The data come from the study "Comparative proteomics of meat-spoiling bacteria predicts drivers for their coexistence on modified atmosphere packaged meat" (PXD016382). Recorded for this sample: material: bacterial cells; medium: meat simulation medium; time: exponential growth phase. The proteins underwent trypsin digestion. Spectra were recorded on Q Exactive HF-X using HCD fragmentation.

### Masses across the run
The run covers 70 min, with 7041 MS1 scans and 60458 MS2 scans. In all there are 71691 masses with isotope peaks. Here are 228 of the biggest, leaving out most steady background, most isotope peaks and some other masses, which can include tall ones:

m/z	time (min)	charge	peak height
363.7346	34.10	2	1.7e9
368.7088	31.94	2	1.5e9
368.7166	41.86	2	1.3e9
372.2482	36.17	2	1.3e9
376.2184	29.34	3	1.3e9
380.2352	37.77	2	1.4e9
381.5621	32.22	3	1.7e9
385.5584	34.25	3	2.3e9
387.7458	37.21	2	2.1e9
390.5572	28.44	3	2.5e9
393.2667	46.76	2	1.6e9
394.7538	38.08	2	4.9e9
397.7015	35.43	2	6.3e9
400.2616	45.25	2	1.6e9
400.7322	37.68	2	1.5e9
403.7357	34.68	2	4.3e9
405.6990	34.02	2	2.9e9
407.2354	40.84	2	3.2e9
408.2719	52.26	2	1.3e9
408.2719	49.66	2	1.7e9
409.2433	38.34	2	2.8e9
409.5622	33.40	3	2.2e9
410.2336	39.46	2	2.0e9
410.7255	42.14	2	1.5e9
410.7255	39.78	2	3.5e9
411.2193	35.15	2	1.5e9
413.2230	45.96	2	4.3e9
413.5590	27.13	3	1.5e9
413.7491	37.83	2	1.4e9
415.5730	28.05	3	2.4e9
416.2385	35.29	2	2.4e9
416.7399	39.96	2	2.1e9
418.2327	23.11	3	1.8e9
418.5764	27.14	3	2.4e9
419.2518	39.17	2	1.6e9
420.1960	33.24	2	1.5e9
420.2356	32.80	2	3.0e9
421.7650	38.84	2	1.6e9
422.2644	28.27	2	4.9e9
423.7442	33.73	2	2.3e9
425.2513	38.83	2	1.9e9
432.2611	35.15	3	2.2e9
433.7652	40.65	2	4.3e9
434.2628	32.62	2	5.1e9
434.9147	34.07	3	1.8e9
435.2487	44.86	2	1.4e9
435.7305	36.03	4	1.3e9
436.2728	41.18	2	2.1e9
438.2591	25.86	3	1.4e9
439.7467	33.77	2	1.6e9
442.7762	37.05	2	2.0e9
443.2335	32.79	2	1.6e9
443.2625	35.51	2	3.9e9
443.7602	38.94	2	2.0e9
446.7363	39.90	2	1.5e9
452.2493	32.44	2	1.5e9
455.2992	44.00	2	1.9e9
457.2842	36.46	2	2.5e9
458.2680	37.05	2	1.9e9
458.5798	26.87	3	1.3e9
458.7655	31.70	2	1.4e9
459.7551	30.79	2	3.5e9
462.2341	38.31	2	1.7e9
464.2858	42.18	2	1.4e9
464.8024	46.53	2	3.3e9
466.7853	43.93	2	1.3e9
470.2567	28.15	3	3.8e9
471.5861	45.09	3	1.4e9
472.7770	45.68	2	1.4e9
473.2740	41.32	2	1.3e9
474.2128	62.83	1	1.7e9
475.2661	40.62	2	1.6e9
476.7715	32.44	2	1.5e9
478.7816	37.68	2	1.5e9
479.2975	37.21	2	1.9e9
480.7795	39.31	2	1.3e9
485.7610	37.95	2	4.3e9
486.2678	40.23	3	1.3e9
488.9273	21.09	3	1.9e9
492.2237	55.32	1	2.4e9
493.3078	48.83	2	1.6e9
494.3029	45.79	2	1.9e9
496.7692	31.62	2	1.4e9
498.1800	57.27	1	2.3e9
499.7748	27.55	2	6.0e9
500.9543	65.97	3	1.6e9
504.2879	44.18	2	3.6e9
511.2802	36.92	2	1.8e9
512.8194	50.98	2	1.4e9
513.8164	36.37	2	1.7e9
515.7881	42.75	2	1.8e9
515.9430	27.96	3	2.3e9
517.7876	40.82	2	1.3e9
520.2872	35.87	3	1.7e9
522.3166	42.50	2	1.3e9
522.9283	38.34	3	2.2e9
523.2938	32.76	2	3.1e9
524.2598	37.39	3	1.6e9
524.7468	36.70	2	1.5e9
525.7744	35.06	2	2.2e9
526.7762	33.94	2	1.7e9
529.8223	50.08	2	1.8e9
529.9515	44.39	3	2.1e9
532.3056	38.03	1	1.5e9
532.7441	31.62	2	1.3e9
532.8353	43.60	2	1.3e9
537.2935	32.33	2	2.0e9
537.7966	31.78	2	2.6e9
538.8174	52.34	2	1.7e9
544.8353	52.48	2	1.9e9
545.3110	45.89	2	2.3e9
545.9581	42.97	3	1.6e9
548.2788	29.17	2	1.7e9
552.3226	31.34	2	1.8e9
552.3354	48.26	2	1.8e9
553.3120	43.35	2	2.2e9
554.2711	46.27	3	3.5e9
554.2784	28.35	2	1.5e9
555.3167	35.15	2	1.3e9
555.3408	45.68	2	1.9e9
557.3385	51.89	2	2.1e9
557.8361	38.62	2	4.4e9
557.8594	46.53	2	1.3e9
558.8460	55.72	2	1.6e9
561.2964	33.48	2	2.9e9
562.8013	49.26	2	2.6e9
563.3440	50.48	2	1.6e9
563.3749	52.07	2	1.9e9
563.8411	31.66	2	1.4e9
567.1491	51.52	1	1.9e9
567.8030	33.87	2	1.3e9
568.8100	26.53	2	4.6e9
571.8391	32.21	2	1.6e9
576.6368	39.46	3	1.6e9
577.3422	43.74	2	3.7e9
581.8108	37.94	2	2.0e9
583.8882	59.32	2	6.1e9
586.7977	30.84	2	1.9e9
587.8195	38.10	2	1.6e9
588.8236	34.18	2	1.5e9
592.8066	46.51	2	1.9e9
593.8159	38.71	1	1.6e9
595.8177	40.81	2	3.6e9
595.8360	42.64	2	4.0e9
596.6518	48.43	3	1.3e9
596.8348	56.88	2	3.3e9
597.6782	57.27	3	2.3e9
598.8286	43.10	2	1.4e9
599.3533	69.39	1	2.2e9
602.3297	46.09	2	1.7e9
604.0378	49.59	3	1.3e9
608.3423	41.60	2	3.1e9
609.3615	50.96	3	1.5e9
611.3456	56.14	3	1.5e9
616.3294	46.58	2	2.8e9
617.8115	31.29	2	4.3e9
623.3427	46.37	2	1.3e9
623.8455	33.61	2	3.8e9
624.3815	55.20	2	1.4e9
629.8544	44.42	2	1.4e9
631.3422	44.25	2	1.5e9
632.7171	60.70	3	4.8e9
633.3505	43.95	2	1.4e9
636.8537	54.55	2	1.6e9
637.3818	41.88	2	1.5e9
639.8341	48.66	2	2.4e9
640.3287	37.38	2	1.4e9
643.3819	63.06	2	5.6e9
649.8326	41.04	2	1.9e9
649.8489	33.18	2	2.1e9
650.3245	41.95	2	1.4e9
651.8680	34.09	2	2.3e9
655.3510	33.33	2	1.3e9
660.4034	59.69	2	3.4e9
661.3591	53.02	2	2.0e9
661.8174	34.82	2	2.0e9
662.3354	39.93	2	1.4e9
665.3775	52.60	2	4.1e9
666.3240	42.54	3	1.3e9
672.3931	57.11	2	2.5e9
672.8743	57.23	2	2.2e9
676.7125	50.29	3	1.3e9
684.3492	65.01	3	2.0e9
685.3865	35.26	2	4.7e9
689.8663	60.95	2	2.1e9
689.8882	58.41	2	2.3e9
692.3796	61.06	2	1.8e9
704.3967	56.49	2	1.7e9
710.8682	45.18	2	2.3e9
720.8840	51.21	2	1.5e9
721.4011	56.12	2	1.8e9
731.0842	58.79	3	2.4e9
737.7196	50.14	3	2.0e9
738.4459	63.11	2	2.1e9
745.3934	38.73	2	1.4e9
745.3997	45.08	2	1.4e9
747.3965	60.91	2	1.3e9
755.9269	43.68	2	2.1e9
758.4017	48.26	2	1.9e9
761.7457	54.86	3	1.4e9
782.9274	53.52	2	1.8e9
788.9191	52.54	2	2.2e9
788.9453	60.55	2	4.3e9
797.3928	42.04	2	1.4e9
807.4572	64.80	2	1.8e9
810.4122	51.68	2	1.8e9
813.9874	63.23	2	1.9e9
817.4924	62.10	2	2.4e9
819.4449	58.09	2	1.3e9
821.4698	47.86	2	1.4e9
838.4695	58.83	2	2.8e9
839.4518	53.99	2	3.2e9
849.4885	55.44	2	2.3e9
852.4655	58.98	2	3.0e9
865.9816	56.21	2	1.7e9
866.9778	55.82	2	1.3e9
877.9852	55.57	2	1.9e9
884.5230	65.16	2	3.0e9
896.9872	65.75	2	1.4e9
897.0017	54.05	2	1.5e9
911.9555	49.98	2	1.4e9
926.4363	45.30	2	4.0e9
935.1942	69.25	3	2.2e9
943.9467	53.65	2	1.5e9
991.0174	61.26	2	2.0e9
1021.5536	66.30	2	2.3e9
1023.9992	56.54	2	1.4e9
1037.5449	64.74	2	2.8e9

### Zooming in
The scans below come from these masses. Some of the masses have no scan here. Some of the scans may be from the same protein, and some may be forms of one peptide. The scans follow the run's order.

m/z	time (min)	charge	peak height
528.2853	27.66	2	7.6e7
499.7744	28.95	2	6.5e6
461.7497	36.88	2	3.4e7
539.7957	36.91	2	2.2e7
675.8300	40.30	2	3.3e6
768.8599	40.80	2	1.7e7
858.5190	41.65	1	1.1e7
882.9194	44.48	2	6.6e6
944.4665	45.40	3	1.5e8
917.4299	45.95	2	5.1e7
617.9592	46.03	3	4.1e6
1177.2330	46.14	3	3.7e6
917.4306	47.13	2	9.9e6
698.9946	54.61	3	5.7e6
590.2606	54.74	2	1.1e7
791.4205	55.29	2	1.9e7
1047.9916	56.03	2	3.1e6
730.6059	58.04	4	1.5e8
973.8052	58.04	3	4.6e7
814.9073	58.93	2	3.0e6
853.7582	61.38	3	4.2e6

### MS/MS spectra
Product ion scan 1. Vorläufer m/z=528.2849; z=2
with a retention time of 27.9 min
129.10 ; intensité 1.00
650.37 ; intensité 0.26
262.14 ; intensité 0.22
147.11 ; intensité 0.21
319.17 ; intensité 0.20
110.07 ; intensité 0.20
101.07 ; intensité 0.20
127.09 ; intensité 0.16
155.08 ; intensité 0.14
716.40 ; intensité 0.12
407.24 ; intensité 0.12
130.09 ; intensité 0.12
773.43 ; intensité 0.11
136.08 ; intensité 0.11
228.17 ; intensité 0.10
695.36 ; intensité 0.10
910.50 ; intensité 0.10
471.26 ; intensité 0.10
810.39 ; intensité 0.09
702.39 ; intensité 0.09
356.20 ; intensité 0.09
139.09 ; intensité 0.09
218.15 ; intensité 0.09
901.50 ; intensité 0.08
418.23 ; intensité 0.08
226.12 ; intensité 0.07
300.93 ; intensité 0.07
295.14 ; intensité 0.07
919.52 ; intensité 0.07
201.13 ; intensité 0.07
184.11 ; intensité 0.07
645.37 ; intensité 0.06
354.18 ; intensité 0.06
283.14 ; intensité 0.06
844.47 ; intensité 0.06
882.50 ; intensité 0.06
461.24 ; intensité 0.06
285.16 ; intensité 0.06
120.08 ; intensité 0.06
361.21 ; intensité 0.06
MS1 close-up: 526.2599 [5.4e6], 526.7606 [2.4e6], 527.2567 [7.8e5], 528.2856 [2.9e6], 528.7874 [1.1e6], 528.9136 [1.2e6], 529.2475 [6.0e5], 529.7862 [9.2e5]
Labelled peaks: -
Assignment: not identified

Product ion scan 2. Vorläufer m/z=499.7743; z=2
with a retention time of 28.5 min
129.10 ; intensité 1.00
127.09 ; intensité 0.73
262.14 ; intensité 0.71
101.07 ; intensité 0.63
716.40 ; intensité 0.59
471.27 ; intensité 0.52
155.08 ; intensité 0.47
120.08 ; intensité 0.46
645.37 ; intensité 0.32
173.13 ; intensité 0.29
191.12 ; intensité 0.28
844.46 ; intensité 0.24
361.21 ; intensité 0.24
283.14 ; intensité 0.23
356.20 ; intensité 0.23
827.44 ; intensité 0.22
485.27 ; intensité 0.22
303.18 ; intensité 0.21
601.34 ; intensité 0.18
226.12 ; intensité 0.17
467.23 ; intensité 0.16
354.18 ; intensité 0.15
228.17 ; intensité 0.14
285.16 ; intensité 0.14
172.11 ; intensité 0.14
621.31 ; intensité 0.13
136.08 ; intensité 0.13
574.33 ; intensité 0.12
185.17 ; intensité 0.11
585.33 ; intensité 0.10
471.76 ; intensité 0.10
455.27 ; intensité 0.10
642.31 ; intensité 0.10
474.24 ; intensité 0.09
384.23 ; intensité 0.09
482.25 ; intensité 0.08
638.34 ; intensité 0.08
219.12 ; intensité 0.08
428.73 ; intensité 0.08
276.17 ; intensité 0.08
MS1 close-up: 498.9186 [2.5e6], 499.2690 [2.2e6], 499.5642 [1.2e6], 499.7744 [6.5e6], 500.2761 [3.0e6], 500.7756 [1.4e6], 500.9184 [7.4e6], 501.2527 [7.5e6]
Labelled peaks: y_2 +KD (262.14), y_3 +V (361.21), y_5 +NV (574.33), y_6 +A (645.37), y_7 +A (716.40), y_8 +Q (844.46), b_2 +GP (155.08), b_3 +Q (283.14), b_4 +A (354.18), b_7 +ANV (638.34), y_8-NH3 (827.44), b_7-NH3 (621.31), a_2 (127.09), internal-PQ (226.12), internal-VK (228.17), internal-ANV (285.16), internal-AANV (356.20), internal-ANVV (384.23), Q immonium (101.07)
Assignment: GPQAANVVKD - secure
Source protein: Cold-shock protein (cspC, A0A1D2KNC0)

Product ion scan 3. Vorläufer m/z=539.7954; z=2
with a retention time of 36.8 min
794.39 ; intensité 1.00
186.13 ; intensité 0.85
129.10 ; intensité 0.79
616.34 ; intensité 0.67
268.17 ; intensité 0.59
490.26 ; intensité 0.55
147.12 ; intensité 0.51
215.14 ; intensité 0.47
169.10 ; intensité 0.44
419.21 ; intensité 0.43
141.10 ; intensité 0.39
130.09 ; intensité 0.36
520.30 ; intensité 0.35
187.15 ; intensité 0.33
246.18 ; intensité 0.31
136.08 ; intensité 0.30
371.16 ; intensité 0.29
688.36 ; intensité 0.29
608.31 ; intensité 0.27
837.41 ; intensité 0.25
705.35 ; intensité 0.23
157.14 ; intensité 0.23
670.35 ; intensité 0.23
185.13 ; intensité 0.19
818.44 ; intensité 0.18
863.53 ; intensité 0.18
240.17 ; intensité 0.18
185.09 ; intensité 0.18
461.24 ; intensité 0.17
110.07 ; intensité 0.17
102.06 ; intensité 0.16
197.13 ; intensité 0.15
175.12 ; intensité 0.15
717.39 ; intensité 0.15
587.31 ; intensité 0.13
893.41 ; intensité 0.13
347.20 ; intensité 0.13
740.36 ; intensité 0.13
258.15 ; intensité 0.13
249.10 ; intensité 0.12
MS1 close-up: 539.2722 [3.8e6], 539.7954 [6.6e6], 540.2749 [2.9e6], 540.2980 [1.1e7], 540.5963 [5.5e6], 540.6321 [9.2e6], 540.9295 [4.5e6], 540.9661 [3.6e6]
Labelled peaks: y_1 +K (147.12), y_3 +AE (347.20), y_4 +N (461.24), y_5 +F (608.31), y_6 +W (794.39), y_7++ +K(+57.02) (490.26), y_1-H2O (129.10), y_1-NH3 (130.09), y_2-H2O (258.15), b_2-NH3 (268.17), E immonium (102.06)
Assignment: VK(+57.02)WFNAEK - uncertain / (+57.02)-VKWFNAEK - outside chance
Localization is not certain.
Source protein: Cold-shock protein (cspC, A0A1D2KNC0), if the peptide is right

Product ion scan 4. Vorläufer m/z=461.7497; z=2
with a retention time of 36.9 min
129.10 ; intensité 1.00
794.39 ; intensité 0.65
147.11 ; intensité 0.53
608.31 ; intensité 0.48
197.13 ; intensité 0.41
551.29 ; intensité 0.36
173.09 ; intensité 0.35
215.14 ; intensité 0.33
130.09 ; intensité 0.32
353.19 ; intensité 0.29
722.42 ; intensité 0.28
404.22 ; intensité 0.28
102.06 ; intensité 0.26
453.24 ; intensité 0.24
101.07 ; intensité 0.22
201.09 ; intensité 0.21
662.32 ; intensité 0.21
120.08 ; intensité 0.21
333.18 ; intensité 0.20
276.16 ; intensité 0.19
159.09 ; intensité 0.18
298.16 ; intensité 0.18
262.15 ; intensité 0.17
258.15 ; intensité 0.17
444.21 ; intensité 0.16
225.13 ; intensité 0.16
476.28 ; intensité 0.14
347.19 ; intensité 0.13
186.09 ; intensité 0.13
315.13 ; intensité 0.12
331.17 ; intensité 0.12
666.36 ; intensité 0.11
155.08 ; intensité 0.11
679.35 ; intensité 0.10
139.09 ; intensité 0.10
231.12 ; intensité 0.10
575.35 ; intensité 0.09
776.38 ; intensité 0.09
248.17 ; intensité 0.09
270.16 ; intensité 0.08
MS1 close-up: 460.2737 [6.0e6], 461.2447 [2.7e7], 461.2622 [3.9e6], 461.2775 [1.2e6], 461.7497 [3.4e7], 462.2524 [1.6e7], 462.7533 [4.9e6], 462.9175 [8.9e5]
Labelled peaks: y_1 +K (147.11), y_2 +E (276.16), y_5 +FNA (608.31), y_6 +W (794.39), b_6 (776.38), y_1-H2O (129.10), y_1-NH3 (130.09), y_2-H2O (258.15), y_4-NH3 (444.21), b_2-NH3 (298.16), precursor-NH3++ (453.24), E immonium (102.06), F immonium (120.08), W immonium (159.09)
Assignment: KWFNAEK - secure
Source protein: Cold-shock protein (cspC, A0A1D2KNC0)

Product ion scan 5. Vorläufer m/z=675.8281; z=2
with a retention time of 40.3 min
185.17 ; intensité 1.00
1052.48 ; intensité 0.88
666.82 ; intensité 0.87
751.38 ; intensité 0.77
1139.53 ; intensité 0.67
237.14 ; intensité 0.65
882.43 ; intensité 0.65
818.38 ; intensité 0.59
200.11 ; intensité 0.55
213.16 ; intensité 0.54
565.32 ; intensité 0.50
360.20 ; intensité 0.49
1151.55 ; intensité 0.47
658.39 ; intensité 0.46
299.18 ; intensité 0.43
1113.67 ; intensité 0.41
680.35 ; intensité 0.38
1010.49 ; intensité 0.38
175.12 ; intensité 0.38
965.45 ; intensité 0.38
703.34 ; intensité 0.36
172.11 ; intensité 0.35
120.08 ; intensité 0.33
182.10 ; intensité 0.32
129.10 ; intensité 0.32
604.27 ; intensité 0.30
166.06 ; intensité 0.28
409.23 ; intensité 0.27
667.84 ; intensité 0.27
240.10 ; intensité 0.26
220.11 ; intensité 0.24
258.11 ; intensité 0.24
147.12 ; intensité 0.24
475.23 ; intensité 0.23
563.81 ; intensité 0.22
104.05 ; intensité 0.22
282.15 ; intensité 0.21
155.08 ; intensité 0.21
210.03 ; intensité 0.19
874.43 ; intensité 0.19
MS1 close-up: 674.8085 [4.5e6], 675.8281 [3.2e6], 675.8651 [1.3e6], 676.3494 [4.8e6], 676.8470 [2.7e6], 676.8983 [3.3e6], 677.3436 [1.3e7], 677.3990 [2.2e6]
Labelled peaks: y_1 +R (175.12), y_3 +GQ (360.20), y_4 +D (475.23), y_6 +VE (703.34), y_7 +D (818.38), y_8 +F (965.45), y_9 +S (1052.48), y_10 +V (1151.55), b_2 +QA (200.11), b_3 +V (299.18), b_2-H2O (182.10), b_3-NH3 (282.15), a_2 (172.11), precursor-H2O++ (666.82), F immonium (120.08)
Assignment: QAVSFDVEDGQR - secure
Source protein: Cold-shock protein (cspC, A0A1D2KNC0)

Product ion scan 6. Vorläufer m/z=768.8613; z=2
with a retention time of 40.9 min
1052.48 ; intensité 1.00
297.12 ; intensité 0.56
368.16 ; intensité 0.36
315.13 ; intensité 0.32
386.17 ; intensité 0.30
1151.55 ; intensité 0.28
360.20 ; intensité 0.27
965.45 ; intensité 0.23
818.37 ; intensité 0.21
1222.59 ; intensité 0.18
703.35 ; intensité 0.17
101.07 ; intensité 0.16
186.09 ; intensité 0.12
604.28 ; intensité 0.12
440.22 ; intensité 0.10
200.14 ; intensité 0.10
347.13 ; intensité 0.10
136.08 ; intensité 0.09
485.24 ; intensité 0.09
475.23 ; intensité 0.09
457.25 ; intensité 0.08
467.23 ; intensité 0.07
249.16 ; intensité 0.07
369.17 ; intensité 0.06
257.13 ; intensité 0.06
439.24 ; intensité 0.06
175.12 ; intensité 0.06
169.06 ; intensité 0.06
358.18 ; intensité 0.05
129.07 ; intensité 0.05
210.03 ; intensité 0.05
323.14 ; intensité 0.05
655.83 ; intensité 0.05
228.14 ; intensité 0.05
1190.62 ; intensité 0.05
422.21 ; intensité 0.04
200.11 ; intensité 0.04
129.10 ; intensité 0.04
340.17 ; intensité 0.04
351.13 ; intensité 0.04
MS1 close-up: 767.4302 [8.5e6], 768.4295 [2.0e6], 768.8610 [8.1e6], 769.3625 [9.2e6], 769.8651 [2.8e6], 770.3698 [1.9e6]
Relative to scan 5, this peptide measures about 186.07 Da heavier. Recurring here: that scan's y_1, y_3, y_4, y_6, y_7, y_8, y_9 and y_10. Shifted by that mass: that scan's b_2 to 386.17 (b_4 here), b_3 to 485.24 (b_5 here).
Labelled peaks: y_1 +R (175.12), y_3 +GQ (360.20), y_4 +D (475.23), y_5 +E (604.28), y_6 +V (703.35), y_7 +D (818.37), y_8 +F (965.45), y_9 +S (1052.48), y_10 +V (1151.55), y_11 +A (1222.59), b_3 +EGQ (315.13), b_4 +A (386.17), b_5 +V (485.24), b_2-H2O (169.06), b_3-H2O (297.12), b_4-H2O (368.16), b_5-H2O (467.23), a_4 (358.18), a_5 (457.25), internal-GQ (186.09), internal-QA (200.11), internal-GQA (257.13), Q immonium (101.07)
Assignment: EGQAVSFDVEDGQR - secure
Source protein: Cold-shock protein (cspC, A0A1D2KNC0)

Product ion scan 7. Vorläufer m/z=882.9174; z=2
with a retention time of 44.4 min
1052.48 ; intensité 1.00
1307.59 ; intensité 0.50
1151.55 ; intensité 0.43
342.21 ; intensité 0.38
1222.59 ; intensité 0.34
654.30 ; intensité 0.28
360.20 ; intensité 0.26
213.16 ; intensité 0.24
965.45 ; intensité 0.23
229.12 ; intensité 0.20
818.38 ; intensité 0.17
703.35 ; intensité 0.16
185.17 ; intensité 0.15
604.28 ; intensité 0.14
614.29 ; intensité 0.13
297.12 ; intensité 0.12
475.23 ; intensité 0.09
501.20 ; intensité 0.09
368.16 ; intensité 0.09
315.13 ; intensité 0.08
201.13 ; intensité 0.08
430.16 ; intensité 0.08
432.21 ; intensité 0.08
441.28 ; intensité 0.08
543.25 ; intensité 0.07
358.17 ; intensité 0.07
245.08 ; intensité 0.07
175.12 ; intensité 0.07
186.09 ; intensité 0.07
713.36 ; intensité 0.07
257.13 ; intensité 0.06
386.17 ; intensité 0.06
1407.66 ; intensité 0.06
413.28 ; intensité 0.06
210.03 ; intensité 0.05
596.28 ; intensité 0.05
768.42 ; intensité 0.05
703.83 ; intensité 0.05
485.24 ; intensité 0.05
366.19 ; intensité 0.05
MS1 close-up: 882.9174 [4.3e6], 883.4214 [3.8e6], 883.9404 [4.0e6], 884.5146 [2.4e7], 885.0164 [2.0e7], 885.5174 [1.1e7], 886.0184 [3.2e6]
Compared with scan 6, this peptide measures about 228.11 Da heavier. The peaks in common include that scan's y_4, y_5, y_6, y_7, y_8, y_9, y_10 and y_11. Shifted by that mass: that scan's b_3 to 543.25 (b_5 here), b_4 to 614.29 (b_6 here), b_5 to 713.36 (b_7 here).
Labelled peaks: y_1 +R (175.12), y_3 +GQ (360.20), y_4 +D (475.23), y_5 +E (604.28), y_6 +V (703.35), y_7 +D (818.38), y_8 +F (965.45), y_9 +S (1052.48), y_10 +V (1151.55), y_11 +A (1222.59), y_13 +GQ (1407.66), b_2 +LD (229.12), b_3 +E (358.17), b_5 +GQ (543.25), b_6 +A (614.29), b_7 +V (713.36), b_6-H2O (596.28), a_2 (201.13), internal-GQ (186.09), internal-DE (245.08), internal-GQA (257.13), internal-EGQ-H2O (297.12), internal-EGQ (315.13), internal-EGQA (386.17), internal-DEGQ (430.16)
Assignment: LDEGQAVSFDVEDGQR - secure
Source protein: Cold-shock protein (cspC, A0A1D2KNC0)

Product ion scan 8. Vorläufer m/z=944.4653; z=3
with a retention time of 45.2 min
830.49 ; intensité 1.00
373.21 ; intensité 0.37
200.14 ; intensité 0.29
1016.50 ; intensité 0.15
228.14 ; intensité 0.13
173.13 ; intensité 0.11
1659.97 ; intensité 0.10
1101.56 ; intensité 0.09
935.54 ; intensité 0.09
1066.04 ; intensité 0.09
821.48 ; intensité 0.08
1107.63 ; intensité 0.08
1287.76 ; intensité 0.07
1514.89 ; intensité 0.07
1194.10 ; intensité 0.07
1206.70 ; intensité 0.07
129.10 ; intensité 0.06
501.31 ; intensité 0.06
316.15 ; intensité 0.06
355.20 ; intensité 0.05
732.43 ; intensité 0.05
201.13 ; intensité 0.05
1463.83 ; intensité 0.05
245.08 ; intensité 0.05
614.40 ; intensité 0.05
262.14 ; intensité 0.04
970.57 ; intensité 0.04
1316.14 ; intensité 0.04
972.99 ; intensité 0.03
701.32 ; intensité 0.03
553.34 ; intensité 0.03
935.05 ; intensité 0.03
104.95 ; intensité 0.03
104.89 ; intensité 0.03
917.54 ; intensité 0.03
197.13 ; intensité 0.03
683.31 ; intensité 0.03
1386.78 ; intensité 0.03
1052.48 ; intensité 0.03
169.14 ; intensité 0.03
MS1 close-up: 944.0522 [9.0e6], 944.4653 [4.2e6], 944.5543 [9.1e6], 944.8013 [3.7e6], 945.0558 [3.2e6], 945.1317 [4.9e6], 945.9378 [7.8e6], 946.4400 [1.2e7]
Labelled peaks: y_2 +KD (262.14), y_18++ (972.99), y_19++ +S (1016.50), y_20++ +V (1066.04), y_21++ +A (1101.56), y_23++ +GQ (1194.10), y_25++ +DE (1316.14), b_2 +SL (201.13), b_3 +D (316.15), b_7 (701.32), b_7-H2O (683.31), a_2 (173.13)
Assignment: SLDEGQAVSFDVEDGQRGPQAANVVKD - probable
Source protein: Cold-shock protein (cspC, A0A1D2KNC0)
Another precursor seems to contribute: NIPVGTVVHNIELKPEK/2 at m/z 944.05, with b_2 (228.14), y_3 (373.21), y_4 (501.31), y_5 (614.40), b_9 (917.54), y_8 (970.57), y_9 (1107.63), y_10 (1206.70), y_13 (1463.83), b_14 (1514.89), y_15 (1659.97)

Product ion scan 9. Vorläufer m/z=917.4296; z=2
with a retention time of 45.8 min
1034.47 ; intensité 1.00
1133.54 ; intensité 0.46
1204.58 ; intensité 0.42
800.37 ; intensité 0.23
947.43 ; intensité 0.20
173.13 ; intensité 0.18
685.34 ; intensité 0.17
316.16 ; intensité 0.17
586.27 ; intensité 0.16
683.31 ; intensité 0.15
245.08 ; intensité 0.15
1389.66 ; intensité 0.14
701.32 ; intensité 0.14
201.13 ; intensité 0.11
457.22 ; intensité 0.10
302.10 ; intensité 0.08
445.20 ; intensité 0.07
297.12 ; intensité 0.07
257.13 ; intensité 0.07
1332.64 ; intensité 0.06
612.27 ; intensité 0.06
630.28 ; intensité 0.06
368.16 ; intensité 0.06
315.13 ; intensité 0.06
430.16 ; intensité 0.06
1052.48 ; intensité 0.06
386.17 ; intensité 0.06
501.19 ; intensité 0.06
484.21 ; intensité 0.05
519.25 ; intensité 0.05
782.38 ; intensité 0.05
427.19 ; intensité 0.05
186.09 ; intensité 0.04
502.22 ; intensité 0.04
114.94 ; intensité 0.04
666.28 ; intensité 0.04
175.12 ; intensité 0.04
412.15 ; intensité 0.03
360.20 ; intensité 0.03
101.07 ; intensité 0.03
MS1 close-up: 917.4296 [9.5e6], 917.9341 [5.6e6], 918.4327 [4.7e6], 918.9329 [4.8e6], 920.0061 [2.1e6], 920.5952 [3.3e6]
Against scan 7, the neutral mass is about 69.02 Da heavier. Shared peaks include scan 7's y_1 and y_3. Moved by the same mass: that scan's y_8 to 1034.47 (y_9 here).
Labelled peaks: y_1 +R (175.12), y_3 +GQ (360.20), y_4 +D(-18.01) (457.22), y_5 +E (586.27), y_6 +V (685.34), y_7 +D (800.37), y_8 +F (947.43), y_9 +S (1034.47), y_10 +V (1133.54), y_11 +A (1204.58), y_12 +Q (1332.64), y_13 +G (1389.66), b_2 +SL (201.13), b_3 +D (316.16), b_4 +E (445.20), b_5 +G (502.22), b_6 +Q (630.28), b_7 +A (701.32), b_4-H2O (427.19), b_5-H2O (484.21), b_6-H2O (612.27), b_7-H2O (683.31), b_8-H2O (782.38), a_2 (173.13), internal-GQ (186.09), internal-DE (245.08), internal-GQA (257.13), internal-EGQ-H2O (297.12), internal-DEG (302.10), internal-EGQ (315.13), internal-EGQA (386.17), internal-ED(-18.01)GQ (412.15), internal-DEGQ (430.16), Q immonium (101.07)
Assignment: SLDEGQAVSFDVED(-18.01)GQR - probable
Source protein: Cold-shock protein (cspC, A0A1D2KNC0)

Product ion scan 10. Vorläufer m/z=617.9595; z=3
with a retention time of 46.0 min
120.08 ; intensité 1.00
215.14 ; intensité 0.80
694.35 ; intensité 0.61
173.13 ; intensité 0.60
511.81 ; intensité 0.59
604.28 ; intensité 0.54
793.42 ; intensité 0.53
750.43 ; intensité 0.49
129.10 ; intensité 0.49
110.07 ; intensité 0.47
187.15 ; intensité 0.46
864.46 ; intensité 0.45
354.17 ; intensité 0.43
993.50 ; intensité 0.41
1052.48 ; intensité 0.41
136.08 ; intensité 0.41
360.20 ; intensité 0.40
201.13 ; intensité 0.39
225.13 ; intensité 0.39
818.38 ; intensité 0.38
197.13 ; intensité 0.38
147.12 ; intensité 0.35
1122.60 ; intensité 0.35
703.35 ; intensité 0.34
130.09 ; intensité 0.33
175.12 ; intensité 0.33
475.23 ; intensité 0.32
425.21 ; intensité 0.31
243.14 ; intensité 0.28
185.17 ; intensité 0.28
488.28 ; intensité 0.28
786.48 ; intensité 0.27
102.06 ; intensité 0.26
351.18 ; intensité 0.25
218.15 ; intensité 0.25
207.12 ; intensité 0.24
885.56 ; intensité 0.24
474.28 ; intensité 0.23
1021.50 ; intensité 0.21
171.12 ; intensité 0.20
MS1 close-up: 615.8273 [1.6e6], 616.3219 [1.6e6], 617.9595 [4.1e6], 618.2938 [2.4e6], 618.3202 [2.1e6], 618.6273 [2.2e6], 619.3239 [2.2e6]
Compared with scan 9, the neutral mass is about 18.01 Da heavier. Shared peaks include that scan's b_2, y_1 and y_3. Shifted by that mass: that scan's y_4 to 475.23, y_5 to 604.28, y_6 to 703.35, y_7 to 818.38, y_9 to 1052.48.
Labelled peaks: y_1 +R (175.12), y_3 +GQ (360.20), y_4 +D (475.23), y_5 +E (604.28), y_6 +V (703.35), y_7 +D (818.38), y_9 +SF (1052.48), b_2 +SL (201.13), a_2 (173.13), E immonium (102.06), F immonium (120.08)
Assignment: SLDEGQAVSFDVEDGQR - probable
Source protein: Cold-shock protein (cspC, A0A1D2KNC0)

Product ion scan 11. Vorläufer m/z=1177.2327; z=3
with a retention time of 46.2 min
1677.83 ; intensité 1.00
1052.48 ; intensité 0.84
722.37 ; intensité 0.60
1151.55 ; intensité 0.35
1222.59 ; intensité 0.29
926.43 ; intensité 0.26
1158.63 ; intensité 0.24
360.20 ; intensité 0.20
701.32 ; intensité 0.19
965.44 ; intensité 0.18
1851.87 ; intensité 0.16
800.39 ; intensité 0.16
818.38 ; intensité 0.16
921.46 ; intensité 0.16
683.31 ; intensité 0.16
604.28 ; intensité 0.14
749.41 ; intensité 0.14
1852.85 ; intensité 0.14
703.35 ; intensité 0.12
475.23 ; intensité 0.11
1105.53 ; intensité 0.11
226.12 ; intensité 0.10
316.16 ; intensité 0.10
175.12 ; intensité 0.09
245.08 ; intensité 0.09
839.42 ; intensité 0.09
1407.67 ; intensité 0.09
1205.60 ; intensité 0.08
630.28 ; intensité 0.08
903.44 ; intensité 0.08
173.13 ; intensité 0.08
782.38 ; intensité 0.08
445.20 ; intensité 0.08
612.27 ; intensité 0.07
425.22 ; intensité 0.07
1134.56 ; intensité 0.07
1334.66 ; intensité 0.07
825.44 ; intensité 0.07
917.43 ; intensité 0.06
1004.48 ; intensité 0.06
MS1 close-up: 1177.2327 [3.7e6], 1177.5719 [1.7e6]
Relative to scan 10, this peptide measures about 1677.82 Da heavier. The peaks in common include that scan's y_1, y_3, y_4, y_5, y_6, y_7 and y_9.
Labelled peaks: y_1 +R (175.12), y_3 +GQ (360.20), y_4 +D (475.23), y_5 +E (604.28), y_6 +V (703.35), y_7 +D (818.38), y_8 +F (965.44), y_9 +S (1052.48), y_10 +V (1151.55), y_11 +A (1222.59), y_13 +GQ (1407.67), y_17 (1851.87), y_17++ (926.43), y_17-H2O++ (917.43), internal-DE (245.08), internal-SLD (316.16), internal-SLDE (445.20)
Assignment: DVFVHFSAIQSDGFKSLDEGQAVSFDVEDGQR - probable
Source protein: Cold-shock protein (cspC, A0A1D2KNC0)

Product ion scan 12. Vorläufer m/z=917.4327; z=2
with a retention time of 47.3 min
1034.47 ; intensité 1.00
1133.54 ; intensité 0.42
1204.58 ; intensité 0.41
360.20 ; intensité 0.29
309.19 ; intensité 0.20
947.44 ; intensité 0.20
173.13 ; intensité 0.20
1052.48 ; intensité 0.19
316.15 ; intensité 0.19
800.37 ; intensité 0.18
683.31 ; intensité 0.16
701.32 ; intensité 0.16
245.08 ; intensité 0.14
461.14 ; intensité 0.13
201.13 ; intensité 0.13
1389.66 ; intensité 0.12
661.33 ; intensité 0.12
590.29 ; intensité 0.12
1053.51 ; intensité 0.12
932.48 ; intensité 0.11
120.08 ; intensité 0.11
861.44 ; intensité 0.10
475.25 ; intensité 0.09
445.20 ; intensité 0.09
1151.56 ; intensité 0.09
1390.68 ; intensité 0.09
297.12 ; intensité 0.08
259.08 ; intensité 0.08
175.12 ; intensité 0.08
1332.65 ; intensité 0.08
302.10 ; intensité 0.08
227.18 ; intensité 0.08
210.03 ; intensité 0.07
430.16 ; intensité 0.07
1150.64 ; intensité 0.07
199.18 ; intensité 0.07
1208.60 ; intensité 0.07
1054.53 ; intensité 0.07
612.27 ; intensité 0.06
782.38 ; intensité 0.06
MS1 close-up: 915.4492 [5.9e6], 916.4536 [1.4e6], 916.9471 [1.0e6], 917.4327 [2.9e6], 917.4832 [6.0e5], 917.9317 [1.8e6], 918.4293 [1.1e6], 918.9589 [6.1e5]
Labelled peaks: y_1 +R (175.12), y_3 +GQ (360.20), y_7 (800.37), y_8 +F (947.44), y_9 +S (1034.47), y_10 +V (1133.54), y_11 +A (1204.58), y_12 +Q (1332.65), y_13 +G (1389.66), b_2 +SL (201.13), b_3 +D (316.15), b_4 +E (445.20), b_7 +GQA (701.32), b_6-H2O (612.27), b_7-H2O (683.31), b_8-H2O (782.38), a_2 (173.13), internal-DE (245.08), internal-DEG (302.10), internal-DEGQ (430.16), F immonium (120.08)
Assignment: SLDEGQAVSFDVED(-18.01)GQR - uncertain / SLDEGQAVSFD(-18.01)VEDGQR - outside chance / SLDEGQAVSFDVE(-18.01)DGQR - outside chance
Localization is not certain.
Source protein: Cold-shock protein (cspC, A0A1D2KNC0)

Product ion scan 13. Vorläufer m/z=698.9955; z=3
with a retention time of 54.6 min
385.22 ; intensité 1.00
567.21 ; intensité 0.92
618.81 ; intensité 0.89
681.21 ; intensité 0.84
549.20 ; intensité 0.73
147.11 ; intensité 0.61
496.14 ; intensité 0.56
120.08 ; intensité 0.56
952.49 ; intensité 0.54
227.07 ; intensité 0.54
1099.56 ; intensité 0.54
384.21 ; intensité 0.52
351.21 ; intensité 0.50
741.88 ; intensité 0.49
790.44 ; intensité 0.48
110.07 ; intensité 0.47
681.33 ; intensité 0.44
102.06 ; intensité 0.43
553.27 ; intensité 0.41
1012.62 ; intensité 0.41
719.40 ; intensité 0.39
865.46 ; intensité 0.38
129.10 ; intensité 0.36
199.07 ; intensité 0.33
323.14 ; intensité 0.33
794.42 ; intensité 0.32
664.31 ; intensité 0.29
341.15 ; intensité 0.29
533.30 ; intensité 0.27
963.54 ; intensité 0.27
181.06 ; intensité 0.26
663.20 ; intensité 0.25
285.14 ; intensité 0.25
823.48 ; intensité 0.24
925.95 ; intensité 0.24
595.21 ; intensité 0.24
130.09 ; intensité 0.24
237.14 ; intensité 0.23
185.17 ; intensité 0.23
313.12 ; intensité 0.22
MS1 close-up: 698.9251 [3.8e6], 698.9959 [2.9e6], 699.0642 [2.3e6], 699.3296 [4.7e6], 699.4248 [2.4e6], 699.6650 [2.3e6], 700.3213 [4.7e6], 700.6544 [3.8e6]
Labelled peaks: y_1 +K (147.11), y_3 +GF (351.21), y_5 +SD (553.27), y_6 +Q (681.33), y_7 +I (794.42), y_8 +A (865.46), y_9 +S (952.49), y_10 +F (1099.56), y_11++ +H (618.81), y_13++ +FV (741.88), y_17++ (925.95), y_1-H2O (129.10), y_1-NH3 (130.09), y_6-NH3 (664.31), b_2-H2O (227.07), b_5-H2O (496.14), b_6-H2O (595.21), a_1 (102.06), internal-VH (237.14), internal-HF (285.14), internal-FVH (384.21), H immonium (110.07), F immonium (120.08)
Assignment: EDGD(-18.01)DVFVHFSAIQSDGFK - uncertain / EDGDD(-18.01)VFVHFSAIQSDGFK - uncertain / ED(-18.01)GDDVFVHFSAIQSDGFK - outside chance
Localization is not certain.
Source protein: Cold-shock protein (cspC, A0A1D2KNC0)

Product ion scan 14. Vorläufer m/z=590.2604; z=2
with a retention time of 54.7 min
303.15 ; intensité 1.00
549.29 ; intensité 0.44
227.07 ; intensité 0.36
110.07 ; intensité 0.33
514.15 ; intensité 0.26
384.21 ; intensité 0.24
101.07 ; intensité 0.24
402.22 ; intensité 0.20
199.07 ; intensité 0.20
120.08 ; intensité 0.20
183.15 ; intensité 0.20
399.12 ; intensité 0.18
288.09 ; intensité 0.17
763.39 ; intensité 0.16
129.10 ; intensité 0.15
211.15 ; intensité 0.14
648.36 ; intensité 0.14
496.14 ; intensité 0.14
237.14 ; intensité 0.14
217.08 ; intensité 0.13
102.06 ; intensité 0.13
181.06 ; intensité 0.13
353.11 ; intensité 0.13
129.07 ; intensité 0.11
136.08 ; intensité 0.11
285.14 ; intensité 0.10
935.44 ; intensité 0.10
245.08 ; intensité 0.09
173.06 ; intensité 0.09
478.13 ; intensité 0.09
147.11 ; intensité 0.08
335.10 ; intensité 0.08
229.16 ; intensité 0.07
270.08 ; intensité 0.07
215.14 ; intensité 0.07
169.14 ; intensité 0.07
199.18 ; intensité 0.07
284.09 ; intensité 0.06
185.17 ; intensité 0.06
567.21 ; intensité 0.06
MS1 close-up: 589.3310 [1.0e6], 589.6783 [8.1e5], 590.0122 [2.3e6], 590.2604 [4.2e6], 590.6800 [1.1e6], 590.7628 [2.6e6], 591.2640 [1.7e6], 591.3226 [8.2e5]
Labelled peaks: y_2 +HF (303.15), y_3 +V (402.22), y_4 +F (549.29), y_5 +V (648.36), y_6 +D (763.39), y_8 +GD (935.44), b_2 +ED (245.08), y_2-H2O (285.14), y_3-H2O (384.21), b_2-H2O (227.07), b_3-H2O (284.09), b_4-H2O (399.12), b_5-H2O (514.15), a_1 (102.06), a_2 (217.08), internal-DG (173.06), internal-VH (237.14), internal-DGD (288.09), H immonium (110.07), F immonium (120.08)
Assignment: EDGDDVFVHF - secure
Source protein: Cold-shock protein (cspC, A0A1D2KNC0)

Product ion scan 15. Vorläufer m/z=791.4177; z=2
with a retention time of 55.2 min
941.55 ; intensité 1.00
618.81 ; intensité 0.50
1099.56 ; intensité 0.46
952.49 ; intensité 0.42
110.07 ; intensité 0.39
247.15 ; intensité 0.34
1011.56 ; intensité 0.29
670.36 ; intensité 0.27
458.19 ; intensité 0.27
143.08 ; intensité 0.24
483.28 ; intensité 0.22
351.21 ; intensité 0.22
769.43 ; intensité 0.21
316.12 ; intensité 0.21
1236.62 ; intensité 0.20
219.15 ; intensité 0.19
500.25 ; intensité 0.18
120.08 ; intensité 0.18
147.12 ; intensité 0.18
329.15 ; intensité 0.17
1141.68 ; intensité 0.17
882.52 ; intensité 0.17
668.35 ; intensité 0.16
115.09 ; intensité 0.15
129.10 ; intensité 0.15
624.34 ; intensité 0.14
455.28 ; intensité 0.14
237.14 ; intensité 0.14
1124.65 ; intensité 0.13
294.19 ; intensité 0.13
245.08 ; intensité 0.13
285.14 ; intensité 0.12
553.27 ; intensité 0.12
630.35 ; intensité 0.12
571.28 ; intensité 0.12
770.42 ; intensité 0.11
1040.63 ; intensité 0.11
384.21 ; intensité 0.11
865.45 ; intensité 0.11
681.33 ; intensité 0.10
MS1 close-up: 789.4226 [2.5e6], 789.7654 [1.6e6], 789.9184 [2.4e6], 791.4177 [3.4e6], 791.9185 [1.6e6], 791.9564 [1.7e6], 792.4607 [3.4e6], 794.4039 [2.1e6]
Labelled peaks: y_1 +K (147.12), y_2 +F (294.19), y_3 +G (351.21), y_5 +SD (553.27), y_6 +Q (681.33), y_8 +AI (865.45), y_9 +S (952.49), y_10 +F (1099.56), y_11 +H (1236.62), y_11++ (618.81), y_12++ +V (668.35), b_2 +VF (247.15), b_4 +VH (483.28), b_5 +F (630.35), y_1-H2O (129.10), b_9-H2O (1011.56), a_2 (219.15), a_4 (455.28), internal-VH (237.14), internal-HF (285.14), internal-FVH (384.21), H immonium (110.07), F immonium (120.08)
Assignment: VFVHFSAIQSDGFK - secure
Source protein: Cold-shock protein (cspC, A0A1D2KNC0)

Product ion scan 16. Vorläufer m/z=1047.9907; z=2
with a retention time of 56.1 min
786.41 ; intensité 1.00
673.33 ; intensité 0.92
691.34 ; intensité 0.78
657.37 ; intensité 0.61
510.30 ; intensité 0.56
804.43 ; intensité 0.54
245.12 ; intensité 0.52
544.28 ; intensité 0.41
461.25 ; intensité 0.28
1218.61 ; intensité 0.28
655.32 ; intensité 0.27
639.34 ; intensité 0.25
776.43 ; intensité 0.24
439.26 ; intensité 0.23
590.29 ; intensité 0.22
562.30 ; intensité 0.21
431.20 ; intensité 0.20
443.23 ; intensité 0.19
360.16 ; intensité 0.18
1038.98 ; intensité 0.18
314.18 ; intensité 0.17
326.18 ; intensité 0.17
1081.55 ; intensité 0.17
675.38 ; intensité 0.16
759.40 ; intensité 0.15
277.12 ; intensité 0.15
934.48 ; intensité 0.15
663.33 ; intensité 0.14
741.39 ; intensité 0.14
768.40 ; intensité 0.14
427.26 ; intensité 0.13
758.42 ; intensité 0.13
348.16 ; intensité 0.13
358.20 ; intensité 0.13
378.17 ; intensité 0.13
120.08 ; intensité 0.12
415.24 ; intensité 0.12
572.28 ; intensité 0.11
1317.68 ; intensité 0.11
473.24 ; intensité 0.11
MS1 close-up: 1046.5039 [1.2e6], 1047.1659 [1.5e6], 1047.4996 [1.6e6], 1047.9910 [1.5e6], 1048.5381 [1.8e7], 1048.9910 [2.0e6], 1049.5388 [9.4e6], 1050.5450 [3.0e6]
Labelled peaks: -
Assignment: no confident match

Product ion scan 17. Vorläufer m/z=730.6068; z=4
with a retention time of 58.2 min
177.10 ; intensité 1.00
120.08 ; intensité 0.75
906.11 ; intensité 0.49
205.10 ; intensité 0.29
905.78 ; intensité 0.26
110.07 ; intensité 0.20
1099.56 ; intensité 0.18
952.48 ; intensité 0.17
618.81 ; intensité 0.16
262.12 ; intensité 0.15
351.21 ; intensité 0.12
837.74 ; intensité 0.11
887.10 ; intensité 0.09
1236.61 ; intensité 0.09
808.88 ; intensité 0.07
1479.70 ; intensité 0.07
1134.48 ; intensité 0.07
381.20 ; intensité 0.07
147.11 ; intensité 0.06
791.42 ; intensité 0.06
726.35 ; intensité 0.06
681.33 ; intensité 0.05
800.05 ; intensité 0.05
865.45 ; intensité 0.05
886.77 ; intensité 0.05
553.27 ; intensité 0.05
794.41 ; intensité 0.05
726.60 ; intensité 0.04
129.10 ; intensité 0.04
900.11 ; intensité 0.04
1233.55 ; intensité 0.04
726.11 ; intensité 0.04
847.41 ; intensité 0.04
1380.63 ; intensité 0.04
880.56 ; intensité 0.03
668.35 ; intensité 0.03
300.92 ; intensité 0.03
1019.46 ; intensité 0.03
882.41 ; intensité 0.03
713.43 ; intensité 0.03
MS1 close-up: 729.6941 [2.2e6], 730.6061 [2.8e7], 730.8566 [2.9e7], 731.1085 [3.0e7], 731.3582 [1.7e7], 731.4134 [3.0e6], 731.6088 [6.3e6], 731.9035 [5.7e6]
Compared with scan 15, the neutral mass is about 1337.58 Da heavier. Recurring here: scan 15's y_5, y_6, y_8, y_9, y_10, y_11, y_11++ and y_12++.
Labelled peaks: y_1 +K (147.11), y_3 +GF (351.21), y_5 +SD (553.27), y_6 +Q (681.33), y_8 +AI (865.45), y_9 +S (952.48), y_10 +F (1099.56), y_11 +H (1236.61), y_11++ (618.81), y_12++ +V (668.35), y_14++ +VF (791.42), y_21+++ (800.05), y_22+++ +I (837.74), y_23+++ +F (886.77), y_24+++ +G (905.78), b_2 +GF (205.10), b_3 +G (262.12), y_1-H2O (129.10), b_18-NH3++ (1019.46), a_2 (177.10), precursor-NH3++++ (726.35), H immonium (110.07), F immonium (120.08), precursor-NH3++++ isotope (726.60), y_23+++ isotope (887.10), y_24+++ isotope (906.11)
Assignment: GFGFIEREDGDDVFVHFSAIQSDGFK - secure
Source protein: Cold-shock protein (cspC, A0A1D2KNC0)

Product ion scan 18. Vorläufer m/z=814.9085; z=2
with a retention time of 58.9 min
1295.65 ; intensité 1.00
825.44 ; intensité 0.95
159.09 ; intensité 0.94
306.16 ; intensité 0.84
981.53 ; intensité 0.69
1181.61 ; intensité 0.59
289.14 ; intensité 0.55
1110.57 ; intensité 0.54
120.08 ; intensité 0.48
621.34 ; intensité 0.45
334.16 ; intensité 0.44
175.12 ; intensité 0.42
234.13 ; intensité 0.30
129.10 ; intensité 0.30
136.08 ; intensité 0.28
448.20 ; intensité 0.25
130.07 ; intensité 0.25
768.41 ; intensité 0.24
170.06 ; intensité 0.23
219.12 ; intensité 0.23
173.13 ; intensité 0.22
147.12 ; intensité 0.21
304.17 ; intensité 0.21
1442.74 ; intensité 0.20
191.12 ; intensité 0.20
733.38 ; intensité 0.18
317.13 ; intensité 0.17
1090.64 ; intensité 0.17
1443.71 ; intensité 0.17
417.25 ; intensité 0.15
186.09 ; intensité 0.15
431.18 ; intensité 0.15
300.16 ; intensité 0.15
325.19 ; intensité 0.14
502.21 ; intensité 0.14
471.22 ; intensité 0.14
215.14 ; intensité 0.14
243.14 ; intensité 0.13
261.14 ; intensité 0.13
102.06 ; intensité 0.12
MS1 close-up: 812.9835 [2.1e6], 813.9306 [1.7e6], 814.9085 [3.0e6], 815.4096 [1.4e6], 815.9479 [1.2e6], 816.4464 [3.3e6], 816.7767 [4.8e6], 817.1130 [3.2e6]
Labelled peaks: y_1 +R (175.12), y_2 +E (304.17), y_3 +I (417.25), y_5 +GF (621.34), y_6 +F (768.41), y_7 +G (825.44), y_8 +K(+27.99) (981.53), y_9 +E (1110.57), y_10 +A (1181.61), y_11 +N (1295.65), b_2 +WF (334.16), b_3 +N (448.20), b_3-NH3 (431.18), b_4-NH3 (502.21), a_2 (306.16), internal-NA (186.09), internal-IE-CO (215.14), internal-IE (243.14), E immonium (102.06), F immonium (120.08), W immonium (159.09)
Assignment: WFNAEK(+27.99)GFGFIER - probable
Source protein: Cold-shock protein (cspC, A0A1D2KNC0)

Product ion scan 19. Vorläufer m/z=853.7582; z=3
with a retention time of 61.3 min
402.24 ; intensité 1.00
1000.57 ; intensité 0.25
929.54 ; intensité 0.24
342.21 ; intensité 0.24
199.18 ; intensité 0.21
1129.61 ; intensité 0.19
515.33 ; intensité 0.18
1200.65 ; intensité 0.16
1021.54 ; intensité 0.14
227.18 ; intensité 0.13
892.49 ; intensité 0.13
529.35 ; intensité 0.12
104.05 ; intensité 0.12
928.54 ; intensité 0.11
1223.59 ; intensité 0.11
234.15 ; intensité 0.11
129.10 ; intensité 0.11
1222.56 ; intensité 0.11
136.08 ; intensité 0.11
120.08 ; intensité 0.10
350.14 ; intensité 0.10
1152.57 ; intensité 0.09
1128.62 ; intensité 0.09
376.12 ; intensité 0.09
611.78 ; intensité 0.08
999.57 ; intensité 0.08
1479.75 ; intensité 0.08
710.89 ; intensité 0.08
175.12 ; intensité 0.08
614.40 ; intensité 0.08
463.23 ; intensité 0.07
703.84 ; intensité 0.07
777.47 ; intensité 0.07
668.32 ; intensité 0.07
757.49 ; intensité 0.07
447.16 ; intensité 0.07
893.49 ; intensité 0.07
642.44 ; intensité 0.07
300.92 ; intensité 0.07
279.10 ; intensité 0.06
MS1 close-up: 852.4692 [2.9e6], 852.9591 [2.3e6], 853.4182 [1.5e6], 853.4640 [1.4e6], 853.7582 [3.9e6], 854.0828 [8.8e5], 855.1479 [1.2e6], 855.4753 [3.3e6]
Labelled peaks: y_2 +SK (234.15), y_4 +PA (402.24), y_5 +I (515.33), y_6 +V (614.40), y_7 +Y (777.47), y_8 +D (892.49), y_9 +E (1021.54), y_10 +M (1152.57), b_10 (1222.56), b_10++ (611.78), b_11++ +L (668.32), b_12++ +A (703.84), y_1-H2O (129.10), internal-DY (279.10), internal-MED (376.12), M immonium (104.05), F immonium (120.08), Y immonium (136.08)
Assignment: MNNSLKEEFELAMEDYVIPASK picked at isotope +1 - probable
Source protein: CBS domain-containing protein (ykuL, A0A1D2M086)

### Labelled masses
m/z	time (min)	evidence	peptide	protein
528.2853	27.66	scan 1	unassigned	-
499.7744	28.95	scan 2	GPQAANVVKD	cspC
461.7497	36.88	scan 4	KWFNAEK	cspC
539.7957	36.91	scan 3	VK(+57.02)WFNAEK (uncertain)	cspC, if the peptide is right
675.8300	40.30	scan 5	QAVSFDVEDGQR	cspC
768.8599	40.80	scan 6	EGQAVSFDVEDGQR	cspC
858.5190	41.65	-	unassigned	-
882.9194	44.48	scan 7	LDEGQAVSFDVEDGQR	cspC
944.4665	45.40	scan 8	SLDEGQAVSFDVEDGQRGPQAANVVKD	cspC
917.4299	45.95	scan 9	SLDEGQAVSFDVED(-18.01)GQR	cspC
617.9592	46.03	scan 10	SLDEGQAVSFDVEDGQR	cspC
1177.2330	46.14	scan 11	DVFVHFSAIQSDGFKSLDEGQAVSFDVEDGQR	cspC
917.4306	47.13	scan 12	SLDEGQAVSFDVED(-18.01)GQR (site uncertain)	cspC
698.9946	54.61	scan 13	EDGD(-18.01)DVFVHFSAIQSDGFK (site uncertain)	cspC
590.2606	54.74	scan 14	EDGDDVFVHF	cspC
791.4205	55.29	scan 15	VFVHFSAIQSDGFK	cspC
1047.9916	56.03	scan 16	unassigned	-
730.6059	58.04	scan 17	GFGFIEREDGDDVFVHFSAIQSDGFK	cspC
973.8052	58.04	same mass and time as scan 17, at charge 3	GFGFIEREDGDDVFVHFSAIQSDGFK	cspC
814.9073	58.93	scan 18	WFNAEK(+27.99)GFGFIER	cspC
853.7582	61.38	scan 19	MNNSLKEEFELAMEDYVIPASK picked at isotope +1	ykuL

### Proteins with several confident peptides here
- Scans 2, 4, 5, 6, 7, 8, 9, 10, 11, 12, 13, 14, 15, 17 and 18: 13 peptides of Cold-shock protein (cspC, A0A1D2KNC0). These scans cover residues 7-66 of its 66 residues. Scan 3 may belong here too.